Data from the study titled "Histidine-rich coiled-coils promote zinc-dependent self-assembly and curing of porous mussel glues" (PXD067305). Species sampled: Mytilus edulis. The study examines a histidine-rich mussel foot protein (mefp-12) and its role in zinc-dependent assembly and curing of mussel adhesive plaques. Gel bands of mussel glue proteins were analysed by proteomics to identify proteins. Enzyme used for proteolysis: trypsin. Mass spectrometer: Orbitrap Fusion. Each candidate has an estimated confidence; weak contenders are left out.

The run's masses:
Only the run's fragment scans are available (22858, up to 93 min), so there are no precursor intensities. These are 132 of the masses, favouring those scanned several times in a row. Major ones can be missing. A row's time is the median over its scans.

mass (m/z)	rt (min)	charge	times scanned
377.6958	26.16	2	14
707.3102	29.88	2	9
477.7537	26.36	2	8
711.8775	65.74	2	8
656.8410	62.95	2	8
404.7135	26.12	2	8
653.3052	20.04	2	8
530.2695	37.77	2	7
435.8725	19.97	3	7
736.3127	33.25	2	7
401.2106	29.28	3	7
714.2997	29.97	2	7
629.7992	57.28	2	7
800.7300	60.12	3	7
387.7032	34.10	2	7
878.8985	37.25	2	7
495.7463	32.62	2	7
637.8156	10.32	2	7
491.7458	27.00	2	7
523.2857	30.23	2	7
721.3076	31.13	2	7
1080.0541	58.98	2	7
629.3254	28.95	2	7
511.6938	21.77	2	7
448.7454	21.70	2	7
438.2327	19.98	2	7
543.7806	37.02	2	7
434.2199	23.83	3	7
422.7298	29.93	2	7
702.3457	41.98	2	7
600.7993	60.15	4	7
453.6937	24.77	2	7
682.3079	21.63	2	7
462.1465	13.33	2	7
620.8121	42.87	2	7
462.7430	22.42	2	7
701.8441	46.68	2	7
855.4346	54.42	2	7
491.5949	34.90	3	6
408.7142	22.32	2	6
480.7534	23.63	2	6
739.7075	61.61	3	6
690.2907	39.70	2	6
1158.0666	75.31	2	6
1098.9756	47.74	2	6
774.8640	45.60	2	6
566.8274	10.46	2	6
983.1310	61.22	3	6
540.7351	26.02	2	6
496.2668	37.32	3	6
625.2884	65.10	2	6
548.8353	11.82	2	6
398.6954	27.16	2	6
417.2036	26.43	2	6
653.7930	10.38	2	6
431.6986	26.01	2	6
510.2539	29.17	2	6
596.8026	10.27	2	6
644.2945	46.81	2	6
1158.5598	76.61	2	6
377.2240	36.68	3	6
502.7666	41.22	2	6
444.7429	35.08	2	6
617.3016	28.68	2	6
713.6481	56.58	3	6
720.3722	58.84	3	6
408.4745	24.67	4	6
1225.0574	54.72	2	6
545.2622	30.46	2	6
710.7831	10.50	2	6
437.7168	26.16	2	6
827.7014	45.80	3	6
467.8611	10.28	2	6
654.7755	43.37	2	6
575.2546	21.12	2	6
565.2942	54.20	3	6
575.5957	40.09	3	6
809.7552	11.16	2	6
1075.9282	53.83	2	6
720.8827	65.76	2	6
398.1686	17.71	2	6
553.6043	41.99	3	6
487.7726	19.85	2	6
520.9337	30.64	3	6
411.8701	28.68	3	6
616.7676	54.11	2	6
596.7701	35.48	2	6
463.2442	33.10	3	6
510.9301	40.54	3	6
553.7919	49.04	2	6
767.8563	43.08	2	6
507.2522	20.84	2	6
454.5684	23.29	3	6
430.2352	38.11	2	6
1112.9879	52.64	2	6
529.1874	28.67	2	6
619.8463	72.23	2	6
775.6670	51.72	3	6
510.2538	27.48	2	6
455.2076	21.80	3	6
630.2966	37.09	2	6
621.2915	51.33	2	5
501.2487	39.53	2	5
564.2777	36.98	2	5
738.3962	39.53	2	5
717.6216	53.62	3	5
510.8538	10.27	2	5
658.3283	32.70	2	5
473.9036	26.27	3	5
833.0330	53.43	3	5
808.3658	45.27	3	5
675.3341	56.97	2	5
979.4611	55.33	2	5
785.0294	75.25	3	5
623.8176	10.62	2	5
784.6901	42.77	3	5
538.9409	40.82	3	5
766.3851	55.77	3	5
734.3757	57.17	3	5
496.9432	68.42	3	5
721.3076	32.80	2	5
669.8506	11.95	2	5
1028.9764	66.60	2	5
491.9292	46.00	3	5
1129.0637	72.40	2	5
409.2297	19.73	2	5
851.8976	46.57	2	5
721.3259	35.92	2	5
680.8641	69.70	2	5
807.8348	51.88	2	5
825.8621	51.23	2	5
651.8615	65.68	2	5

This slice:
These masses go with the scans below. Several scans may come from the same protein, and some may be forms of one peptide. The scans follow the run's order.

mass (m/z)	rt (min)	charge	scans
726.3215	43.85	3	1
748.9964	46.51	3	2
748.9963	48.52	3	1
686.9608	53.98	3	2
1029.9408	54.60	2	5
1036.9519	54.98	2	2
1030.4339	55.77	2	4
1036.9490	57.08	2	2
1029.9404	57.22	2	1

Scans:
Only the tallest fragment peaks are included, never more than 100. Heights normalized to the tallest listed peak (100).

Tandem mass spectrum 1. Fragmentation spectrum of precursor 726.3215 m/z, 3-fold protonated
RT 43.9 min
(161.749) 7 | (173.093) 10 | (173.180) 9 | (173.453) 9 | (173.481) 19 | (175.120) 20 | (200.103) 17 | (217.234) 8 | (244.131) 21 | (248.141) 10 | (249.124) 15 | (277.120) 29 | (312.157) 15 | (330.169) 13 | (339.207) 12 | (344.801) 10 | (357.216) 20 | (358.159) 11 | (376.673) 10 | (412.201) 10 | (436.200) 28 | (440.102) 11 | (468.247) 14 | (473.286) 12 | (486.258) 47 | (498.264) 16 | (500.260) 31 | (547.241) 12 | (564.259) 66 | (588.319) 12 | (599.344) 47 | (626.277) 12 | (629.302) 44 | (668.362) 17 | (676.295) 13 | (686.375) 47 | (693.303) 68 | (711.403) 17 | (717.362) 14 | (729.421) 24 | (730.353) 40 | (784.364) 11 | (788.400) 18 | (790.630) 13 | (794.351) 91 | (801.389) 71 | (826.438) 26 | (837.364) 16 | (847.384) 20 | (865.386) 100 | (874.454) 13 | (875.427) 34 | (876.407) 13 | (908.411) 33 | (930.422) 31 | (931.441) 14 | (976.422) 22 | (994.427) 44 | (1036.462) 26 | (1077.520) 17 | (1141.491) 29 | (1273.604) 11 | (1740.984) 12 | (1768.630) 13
Proposed sequence: KDLELSC[Trioxidation]AQFEATEQNM[Oxidation]R, good
Marked peaks: 173.09 int AT, 175.12 y1, 200.10 int AQ, 244.13 b2, 249.12 int FE-CO, 277.12 int FE, 312.16 int ELS-H2O, 330.17 int ELS, 339.21 b3-H2O, 357.22 b3, 436.20 y3, 468.25 b4-H2O, 486.26 b4, 500.26 y4-CH4SO, 564.26 y4, 599.34 b5, 626.28 y10-H2O^2, 629.30 y5-CH4SO, 668.36 b6-H2O, 686.38 b6, 693.30 y5, 730.35 y6-CH4SO, 794.35 y6, 801.39 y7-CH4SO, 837.36 b7, 847.38 y7-H2O, 865.39 y7, 908.41 b8, 976.42 y8-H2O, 994.43 y8, 1036.46 b9, 1141.49 y9

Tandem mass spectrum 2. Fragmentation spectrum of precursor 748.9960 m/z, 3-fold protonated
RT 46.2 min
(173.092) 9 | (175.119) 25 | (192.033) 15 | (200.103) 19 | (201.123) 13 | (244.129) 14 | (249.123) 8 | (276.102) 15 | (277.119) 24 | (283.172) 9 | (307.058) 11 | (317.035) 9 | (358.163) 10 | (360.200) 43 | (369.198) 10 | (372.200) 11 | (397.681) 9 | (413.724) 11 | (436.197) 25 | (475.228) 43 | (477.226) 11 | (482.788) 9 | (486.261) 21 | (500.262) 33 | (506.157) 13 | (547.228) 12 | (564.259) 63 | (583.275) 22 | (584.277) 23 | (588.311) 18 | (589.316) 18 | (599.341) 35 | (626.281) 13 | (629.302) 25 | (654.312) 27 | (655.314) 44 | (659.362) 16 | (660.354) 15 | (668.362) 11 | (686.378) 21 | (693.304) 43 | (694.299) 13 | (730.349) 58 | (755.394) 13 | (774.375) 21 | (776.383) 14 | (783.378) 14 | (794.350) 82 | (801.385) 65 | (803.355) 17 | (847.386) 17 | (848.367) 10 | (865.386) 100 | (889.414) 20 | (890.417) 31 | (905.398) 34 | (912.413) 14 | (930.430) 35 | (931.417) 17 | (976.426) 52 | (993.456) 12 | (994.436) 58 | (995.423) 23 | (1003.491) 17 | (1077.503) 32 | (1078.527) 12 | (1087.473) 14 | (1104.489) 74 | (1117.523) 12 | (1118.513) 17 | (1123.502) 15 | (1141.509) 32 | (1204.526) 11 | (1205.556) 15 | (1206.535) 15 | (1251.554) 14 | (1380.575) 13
Proposed sequence: none found

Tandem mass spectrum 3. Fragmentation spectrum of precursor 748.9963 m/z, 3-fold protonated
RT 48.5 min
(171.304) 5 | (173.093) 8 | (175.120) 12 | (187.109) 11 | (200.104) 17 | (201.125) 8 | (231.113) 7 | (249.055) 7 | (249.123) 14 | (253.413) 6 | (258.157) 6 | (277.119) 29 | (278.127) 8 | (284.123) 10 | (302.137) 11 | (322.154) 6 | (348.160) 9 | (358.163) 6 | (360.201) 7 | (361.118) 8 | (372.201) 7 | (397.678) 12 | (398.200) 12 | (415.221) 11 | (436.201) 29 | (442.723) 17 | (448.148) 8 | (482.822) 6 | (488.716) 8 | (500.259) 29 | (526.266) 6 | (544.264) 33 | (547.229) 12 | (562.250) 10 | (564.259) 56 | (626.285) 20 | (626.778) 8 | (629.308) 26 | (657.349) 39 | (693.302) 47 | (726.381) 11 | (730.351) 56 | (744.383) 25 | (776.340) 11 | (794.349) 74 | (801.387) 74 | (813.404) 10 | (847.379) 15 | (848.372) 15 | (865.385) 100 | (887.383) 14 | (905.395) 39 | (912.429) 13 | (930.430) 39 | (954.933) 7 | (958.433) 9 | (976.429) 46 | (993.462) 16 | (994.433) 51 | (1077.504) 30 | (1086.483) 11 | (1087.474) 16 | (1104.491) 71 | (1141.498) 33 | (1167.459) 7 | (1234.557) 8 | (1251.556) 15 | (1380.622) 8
Compared with scan 1, this peptide measures about 68.02 Da heavier. The peaks in common include that scan's y1, y3, y4, y5, y6, y7, y8 and y9. Moved by the same mass: that scan's b7 to 905.40, b8 to 976.43, b9 to 1104.49.
Proposed sequence: K[Carboxymethyl]DLELSC[Carboxymethyl]AQFEATEQNM[Oxidation]R, fair
Marked peaks: 173.09 int AT, 175.12 y1, 200.10 int AQ, 201.13 int LS, 249.06 int SC[Carboxymethyl], 249.12 int FE-CO, 258.16 y2-CH4SO, 277.12 int FE, 284.12 b2-H2O, 302.14 b2, 322.15 y2, 348.16 int FEA, 358.16 int DLE, 361.12 int C[Carboxymethyl]AQ, 372.20 y3-CH4SO, 397.68 y6^2, 398.20 b3-NH3, 415.22 b3, 436.20 y3, 448.15 int SC[Carboxymethyl]AQ, 488.72 b8^2, 500.26 y4-CH4SO, 544.26 b4, 547.23 y4-NH3, 562.25 y9-H2O^2, 564.26 y4, 626.29 b10^2, 626.78 y10-NH3^2, 657.35 b5, 693.30 y5, 726.38 b6-H2O, 730.35 y6-CH4SO, 744.38 b6, 776.34 y6-H2O, 794.35 y6, 801.39 y7-CH4SO, 847.38 y7-H2O, 848.37 y7-NH3, 865.39 y7, 887.38 b7-H2O, 905.40 b7, 930.43 y8-CH4SO, 958.43 b8-H2O, 976.43 b8, 994.43 y8, 1077.50 y9-CH4SO, 1086.48 b9-H2O, 1087.47 b9-NH3, 1104.49 b9, 1141.50 y9, 1251.56 b10, 1380.62 b11

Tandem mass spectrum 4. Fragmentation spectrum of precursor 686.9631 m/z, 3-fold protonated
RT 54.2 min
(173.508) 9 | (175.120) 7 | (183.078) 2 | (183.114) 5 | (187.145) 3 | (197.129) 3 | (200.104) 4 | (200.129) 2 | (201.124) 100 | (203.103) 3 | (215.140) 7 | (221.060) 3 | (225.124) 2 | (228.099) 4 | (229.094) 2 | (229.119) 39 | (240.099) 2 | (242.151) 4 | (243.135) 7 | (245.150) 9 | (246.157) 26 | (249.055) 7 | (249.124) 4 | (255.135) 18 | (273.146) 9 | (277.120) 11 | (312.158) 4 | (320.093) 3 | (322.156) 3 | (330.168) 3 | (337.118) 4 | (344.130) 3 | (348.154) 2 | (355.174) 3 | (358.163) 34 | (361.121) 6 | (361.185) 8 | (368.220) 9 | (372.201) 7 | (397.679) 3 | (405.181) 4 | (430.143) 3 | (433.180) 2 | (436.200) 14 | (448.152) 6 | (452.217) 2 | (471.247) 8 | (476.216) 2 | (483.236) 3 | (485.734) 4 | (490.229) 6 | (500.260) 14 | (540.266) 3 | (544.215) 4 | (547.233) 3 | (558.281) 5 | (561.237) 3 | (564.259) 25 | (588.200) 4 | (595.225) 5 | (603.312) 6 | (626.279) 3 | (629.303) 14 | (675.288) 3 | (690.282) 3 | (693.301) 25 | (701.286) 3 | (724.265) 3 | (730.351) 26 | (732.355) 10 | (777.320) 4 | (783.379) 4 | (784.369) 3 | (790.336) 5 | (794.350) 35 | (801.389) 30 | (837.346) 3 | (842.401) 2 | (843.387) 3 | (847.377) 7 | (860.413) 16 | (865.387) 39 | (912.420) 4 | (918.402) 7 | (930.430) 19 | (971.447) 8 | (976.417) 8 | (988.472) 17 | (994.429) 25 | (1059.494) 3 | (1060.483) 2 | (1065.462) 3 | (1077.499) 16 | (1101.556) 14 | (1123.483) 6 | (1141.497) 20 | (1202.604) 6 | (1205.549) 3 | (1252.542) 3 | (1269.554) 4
Compared with scan 1, the neutral mass is about 118.08 Da lighter. Recurring here: that scan's y1, y3, y4, y5, y6, y7, y8 and y9. Moved by the same mass: that scan's b8 to 790.34 (b7 here).
Proposed sequence: DLELSC[Carboxymethyl]AQFEATEQNM[Oxidation]R, firm
Marked peaks: 175.12 y1, 200.10 int AQ, 201.12 a2, 215.14 int LE-CO, 221.06 int SC[Carboxymethyl]-CO, 225.12 int LE-H2O, 229.12 b2, 243.14 int LE, 249.06 int SC[Carboxymethyl], 249.12 int FE-CO, 277.12 int FE, 320.09 int SC[Carboxymethyl]A, 322.16 y2, 330.17 a3, 348.15 int FEA, 358.16 b3, 361.12 int C[Carboxymethyl]AQ, 372.20 y3-CH4SO, 397.68 y6^2, 405.18 int QFE, 433.18 int LSC[Carboxymethyl]A, 436.20 y3, 448.15 int SC[Carboxymethyl]AQ, 471.25 b4, 476.22 int AQFE, 500.26 y4-CH4SO, 540.27 b5-H2O, 547.23 y4-NH3, 558.28 b5, 564.26 y4, 626.28 y10-H2O^2, 629.30 y5-CH4SO, 675.29 y5-H2O, 693.30 y5, 701.29 b6-H2O, 730.35 y6-CH4SO, 777.32 y6-NH3, 790.34 b7, 794.35 y6, 801.39 y7-CH4SO, 847.38 y7-H2O, 865.39 y7, 930.43 y8-CH4SO, 976.42 y8-H2O, 994.43 y8, 1065.46 b9, 1077.50 y9-CH4SO, 1123.48 y9-H2O, 1141.50 y9, 1252.54 y10-NH3, 1269.55 y10

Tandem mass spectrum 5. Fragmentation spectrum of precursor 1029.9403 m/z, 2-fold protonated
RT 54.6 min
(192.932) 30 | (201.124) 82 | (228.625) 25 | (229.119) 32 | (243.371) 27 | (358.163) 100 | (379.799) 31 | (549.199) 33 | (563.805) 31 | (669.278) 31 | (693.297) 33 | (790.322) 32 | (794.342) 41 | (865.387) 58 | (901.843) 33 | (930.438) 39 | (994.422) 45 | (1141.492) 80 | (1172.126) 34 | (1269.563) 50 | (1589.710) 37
Same neutral mass as scan 4, in a different charge state and at about the same time. The peaks in common include that scan's b3, b7, y5, y6, y7, y8, y9 and y10.
Proposed sequence: DLELSC[Carboxymethyl]AQFEATEQNM[Oxidation]R, firm
Marked peaks: 201.12 a2, 229.12 b2, 358.16 b3, 693.30 y5, 790.32 b7, 794.34 y6, 865.39 y7, 994.42 y8, 1141.49 y9, 1269.56 y10

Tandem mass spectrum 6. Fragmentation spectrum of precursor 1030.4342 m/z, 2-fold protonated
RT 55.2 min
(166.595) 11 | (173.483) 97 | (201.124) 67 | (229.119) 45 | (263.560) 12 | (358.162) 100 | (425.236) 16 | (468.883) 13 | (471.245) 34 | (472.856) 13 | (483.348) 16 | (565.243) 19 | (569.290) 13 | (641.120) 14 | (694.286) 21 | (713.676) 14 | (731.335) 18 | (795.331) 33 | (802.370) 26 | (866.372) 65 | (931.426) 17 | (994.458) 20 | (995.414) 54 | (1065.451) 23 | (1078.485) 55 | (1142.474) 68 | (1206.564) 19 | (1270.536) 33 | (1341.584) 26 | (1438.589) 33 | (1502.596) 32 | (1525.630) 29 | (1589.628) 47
Relative to scan 4, this peptide measures about 0.99 Da heavier. Shared peaks include scan 4's b2, b3, b4 and b9. Shifted by that mass: that scan's y4 to 565.24, y5 to 694.29, y6 to 795.33, y7 to 866.37, y8 to 995.41.
Proposed sequence: DLELSC[Carboxymethyl]AQFEATEQ[Deamidated]NM[Oxidation]R, tentative; alternatively DLELSC[Carboxymethyl]AQFEATEQN[Deamidated]M[Oxidation]R, tentative
Too few site-determining ions to place the modification firmly.
Marked peaks (top candidate): 201.12 a2, 229.12 b2, 358.16 b3, 471.25 b4, 565.24 y4, 694.29 y5, 731.34 y6-CH4SO, 795.33 y6, 802.37 y7-CH4SO, 866.37 y7, 995.41 y8, 1065.45 b9, 1078.49 y9-CH4SO, 1142.47 y9, 1270.54 y10, 1341.58 y11, 1438.59 y12-CH4SO, 1502.60 y12, 1525.63 y13-CH4SO, 1589.63 y13

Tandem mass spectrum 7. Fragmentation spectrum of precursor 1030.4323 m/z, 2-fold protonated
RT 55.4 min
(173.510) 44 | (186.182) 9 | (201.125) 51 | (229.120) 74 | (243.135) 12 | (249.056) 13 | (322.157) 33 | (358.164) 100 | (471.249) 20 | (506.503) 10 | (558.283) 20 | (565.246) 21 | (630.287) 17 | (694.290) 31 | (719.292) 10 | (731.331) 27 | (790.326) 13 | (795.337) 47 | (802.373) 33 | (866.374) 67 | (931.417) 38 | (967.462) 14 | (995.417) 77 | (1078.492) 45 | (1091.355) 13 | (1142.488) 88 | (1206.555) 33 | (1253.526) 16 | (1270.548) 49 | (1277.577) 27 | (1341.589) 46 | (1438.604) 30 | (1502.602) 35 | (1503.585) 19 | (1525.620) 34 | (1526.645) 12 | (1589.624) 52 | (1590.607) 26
Compared with scan 4, the neutral mass is about 0.98 Da heavier. Recurring here: that scan's b2, b3, b4, b5 and y2. Moved by the same mass: that scan's y4 to 565.25, y5 to 694.29, y6 to 795.34, y7 to 866.37, y8 to 995.42.
Proposed sequence: DLELSC[Carboxymethyl]AQFEATEQN[Deamidated]M[Oxidation]R, good; alternatively DLELSC[Carboxymethyl]AQFEATEQ[Deamidated]NM[Oxidation]R, speculative
Too few site-determining ions to place the modification firmly.
Marked peaks (top candidate): 201.13 a2, 229.12 b2, 243.14 int LE, 249.06 int SC[Carboxymethyl], 322.16 y2, 358.16 b3, 471.25 b4, 558.28 b5, 565.25 y4, 630.29 y5-CH4SO, 694.29 y5, 719.29 b6, 795.34 y6, 802.37 y7-CH4SO, 866.37 y7, 931.42 y8-CH4SO, 995.42 y8, 1078.49 y9-CH4SO, 1142.49 y9, 1206.56 y10-CH4SO, 1253.53 y10-NH3, 1270.55 y10, 1341.59 y11, 1438.60 y12-CH4SO, 1502.60 y12, 1589.62 y13

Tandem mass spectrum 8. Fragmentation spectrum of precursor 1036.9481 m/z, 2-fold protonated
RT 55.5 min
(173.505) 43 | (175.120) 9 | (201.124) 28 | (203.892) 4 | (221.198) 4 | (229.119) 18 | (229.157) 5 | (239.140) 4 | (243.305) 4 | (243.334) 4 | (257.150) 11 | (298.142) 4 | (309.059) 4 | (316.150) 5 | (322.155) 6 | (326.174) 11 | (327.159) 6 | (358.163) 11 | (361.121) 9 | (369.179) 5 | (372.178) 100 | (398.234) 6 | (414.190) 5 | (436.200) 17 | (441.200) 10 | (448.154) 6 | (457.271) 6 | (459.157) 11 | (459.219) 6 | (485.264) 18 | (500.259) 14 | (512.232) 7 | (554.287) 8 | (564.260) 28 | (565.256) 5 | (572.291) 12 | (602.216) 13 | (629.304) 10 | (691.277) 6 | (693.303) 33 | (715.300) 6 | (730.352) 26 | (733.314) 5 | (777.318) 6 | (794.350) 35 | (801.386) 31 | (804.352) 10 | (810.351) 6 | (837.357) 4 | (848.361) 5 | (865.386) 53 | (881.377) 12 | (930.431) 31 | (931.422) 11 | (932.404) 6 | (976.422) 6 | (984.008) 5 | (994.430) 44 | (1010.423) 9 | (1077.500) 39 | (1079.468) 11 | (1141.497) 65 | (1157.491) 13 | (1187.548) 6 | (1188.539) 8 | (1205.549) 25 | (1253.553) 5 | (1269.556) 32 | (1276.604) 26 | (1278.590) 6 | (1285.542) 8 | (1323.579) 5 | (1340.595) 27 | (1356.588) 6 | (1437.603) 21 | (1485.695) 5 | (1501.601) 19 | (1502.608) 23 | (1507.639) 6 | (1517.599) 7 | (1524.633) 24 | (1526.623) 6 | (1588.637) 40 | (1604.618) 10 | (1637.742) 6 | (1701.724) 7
Against scan 4, the neutral mass is about 14.01 Da heavier. Recurring here: scan 4's y3, y4, y5, y6, y7, y8, y9 and y10. Shifted by that mass: that scan's b3 to 372.18, b4 to 485.26, b5 to 572.29, b7 to 804.35, b9 to 1079.47.
Proposed sequence: DLE[Methyl]LSC[Carboxymethyl]AQFEATEQNM[Oxidation]R, good
Marked peaks: 175.12 y1, 201.12 a2, 229.12 b2, 229.16 int LE[Methyl]-CO, 239.14 int LE[Methyl]-H2O, 257.15 int LE[Methyl], 322.16 y2, 361.12 int C[Carboxymethyl]AQ, 372.18 b3, 436.20 y3, 448.15 int SC[Carboxymethyl]AQ, 457.27 a4, 485.26 b4, 500.26 y4-CH4SO, 554.29 b5-H2O, 564.26 y4, 572.29 b5, 629.30 y5-CH4SO, 693.30 y5, 715.30 b6-H2O, 730.35 y6-CH4SO, 733.31 b6, 777.32 y6-NH3, 794.35 y6, 801.39 y7-CH4SO, 804.35 b7, 848.36 y7-NH3, 865.39 y7, 930.43 y8-CH4SO, 932.40 b8, 976.42 y8-H2O, 994.43 y8, 1077.50 y9-CH4SO, 1079.47 b9, 1141.50 y9, 1269.56 y10, 1276.60 y11-CH4SO, 1323.58 y11-NH3, 1340.60 y11, 1437.60 y12-CH4SO, 1501.60 y12, 1502.61 y12 13C, 1588.64 y13, 1701.72 y14

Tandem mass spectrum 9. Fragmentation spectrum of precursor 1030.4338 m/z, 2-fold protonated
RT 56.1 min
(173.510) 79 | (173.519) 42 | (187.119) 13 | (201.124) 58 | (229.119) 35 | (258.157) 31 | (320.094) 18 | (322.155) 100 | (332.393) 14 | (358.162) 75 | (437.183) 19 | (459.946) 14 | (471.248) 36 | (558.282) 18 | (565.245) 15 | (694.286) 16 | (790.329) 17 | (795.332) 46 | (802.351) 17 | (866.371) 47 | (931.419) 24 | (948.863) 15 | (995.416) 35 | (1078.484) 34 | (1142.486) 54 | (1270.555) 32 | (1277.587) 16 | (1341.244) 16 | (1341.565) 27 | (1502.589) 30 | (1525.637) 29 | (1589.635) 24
Same precursor as scan 7. Shared peaks include that scan's y6, y7, y8, y9, y10, y11, y12 and y13.
Proposed sequence: DLELSC[Carboxymethyl]AQFEATEQN[Deamidated]M[Oxidation]R, firm
Marked peaks: 201.12 a2, 229.12 b2, 258.16 y2-CH4SO, 320.09 int SC[Carboxymethyl]A, 322.16 y2, 358.16 b3, 437.18 y3, 471.25 b4, 558.28 b5, 565.25 y4, 694.29 y5, 790.33 b7, 795.33 y6, 866.37 y7, 931.42 y8-CH4SO, 995.42 y8, 1078.48 y9-CH4SO, 1142.49 y9, 1270.56 y10, 1277.59 y11-CH4SO, 1341.57 y11, 1502.59 y12, 1525.64 y13-CH4SO, 1589.64 y13

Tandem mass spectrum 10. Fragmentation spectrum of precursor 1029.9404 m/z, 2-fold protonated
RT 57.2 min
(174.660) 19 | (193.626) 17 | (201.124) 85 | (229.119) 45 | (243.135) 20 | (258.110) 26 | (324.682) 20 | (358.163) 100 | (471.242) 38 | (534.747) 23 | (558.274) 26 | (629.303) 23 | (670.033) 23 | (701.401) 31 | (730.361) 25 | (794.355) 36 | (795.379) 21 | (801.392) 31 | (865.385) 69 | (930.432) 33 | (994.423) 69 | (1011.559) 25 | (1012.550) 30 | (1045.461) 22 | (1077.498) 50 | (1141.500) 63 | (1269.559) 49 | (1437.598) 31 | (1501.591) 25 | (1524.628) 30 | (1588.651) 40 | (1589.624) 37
Same precursor as scan 5, but 3 min later. Recurring here: that scan's b2, b3, y6, y7, y8, y9 and y10.
Proposed sequence: DLELSC[Carboxymethyl]AQFEATEQNM[Oxidation]R, firm
Marked peaks: 201.12 a2, 229.12 b2, 243.14 int LE, 258.11 int EQ, 358.16 b3, 471.24 b4, 558.27 b5, 629.30 y5-CH4SO, 794.36 y6, 801.39 y7-CH4SO, 865.39 y7, 930.43 y8-CH4SO, 994.42 y8, 1077.50 y9-CH4SO, 1141.50 y9, 1269.56 y10, 1501.59 y12, 1588.65 y13

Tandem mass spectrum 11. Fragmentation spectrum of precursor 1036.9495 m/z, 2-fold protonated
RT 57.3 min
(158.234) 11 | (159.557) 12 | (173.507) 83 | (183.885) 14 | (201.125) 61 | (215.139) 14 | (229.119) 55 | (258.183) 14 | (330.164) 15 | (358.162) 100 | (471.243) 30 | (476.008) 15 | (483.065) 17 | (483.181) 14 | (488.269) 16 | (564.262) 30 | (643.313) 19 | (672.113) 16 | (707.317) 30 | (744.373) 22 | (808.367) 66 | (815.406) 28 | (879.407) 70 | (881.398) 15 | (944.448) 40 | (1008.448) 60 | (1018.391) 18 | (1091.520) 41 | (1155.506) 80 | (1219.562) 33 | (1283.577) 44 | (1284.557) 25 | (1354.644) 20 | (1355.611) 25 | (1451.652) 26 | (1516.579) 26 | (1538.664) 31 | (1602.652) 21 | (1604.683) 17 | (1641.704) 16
Relative to scan 4, this peptide measures about 14.02 Da heavier. Shared peaks include that scan's b2, b3, b4 and y4. Moved by the same mass: scan 4's y5 to 707.32, y6 to 808.37, y7 to 879.41, y8 to 1008.45, y9 to 1155.51.
Proposed sequence: DLELSC[Carboxymethyl]AQFEATE[Methyl]QNM[Oxidation]R, good
Marked peaks: 201.13 a2, 229.12 b2, 330.16 a3, 358.16 b3, 471.24 b4, 564.26 y4, 707.32 y5, 808.37 y6, 815.41 y7-CH4SO, 879.41 y7, 944.45 y8-CH4SO, 1008.45 y8, 1091.52 y9-CH4SO, 1155.51 y9, 1283.58 y10, 1538.66 y13-CH4SO, 1602.65 y13

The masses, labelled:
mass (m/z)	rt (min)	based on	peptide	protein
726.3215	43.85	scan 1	KDLELSC[Trioxidation]AQFEATEQNM[Oxidation]R	Paramyosin (A0A8S3RM96)
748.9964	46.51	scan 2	not assigned	-
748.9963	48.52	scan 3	K[Carboxymethyl]DLELSC[Carboxymethyl]AQFEATEQNM[Oxidation]R (uncertain)	Paramyosin (A0A8S3RM96), if the peptide is right
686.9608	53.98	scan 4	DLELSC[Carboxymethyl]AQFEATEQNM[Oxidation]R	Paramyosin (A0A8S3RM96)
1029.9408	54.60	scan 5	DLELSC[Carboxymethyl]AQFEATEQNM[Oxidation]R	Paramyosin (A0A8S3RM96)
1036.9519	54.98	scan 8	DLE[Methyl]LSC[Carboxymethyl]AQFEATEQNM[Oxidation]R	Paramyosin (A0A8S3RM96)
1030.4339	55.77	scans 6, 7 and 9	DLELSC[Carboxymethyl]AQFEATEQN[Deamidated]M[Oxidation]R	Paramyosin (A0A8S3RM96)
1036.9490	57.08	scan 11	DLELSC[Carboxymethyl]AQFEATE[Methyl]QNM[Oxidation]R	Paramyosin (A0A8S3RM96)
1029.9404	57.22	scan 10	DLELSC[Carboxymethyl]AQFEATEQNM[Oxidation]R	Paramyosin (A0A8S3RM96)

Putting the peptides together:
- Scans 1, 4, 5, 6, 7, 8, 9, 10 and 11: 2 peptides of Paramyosin (MEDL_24660, A0A8S3RM96). These scans cover residues 102-119 of its 869 residues. Scan 3 may belong here too.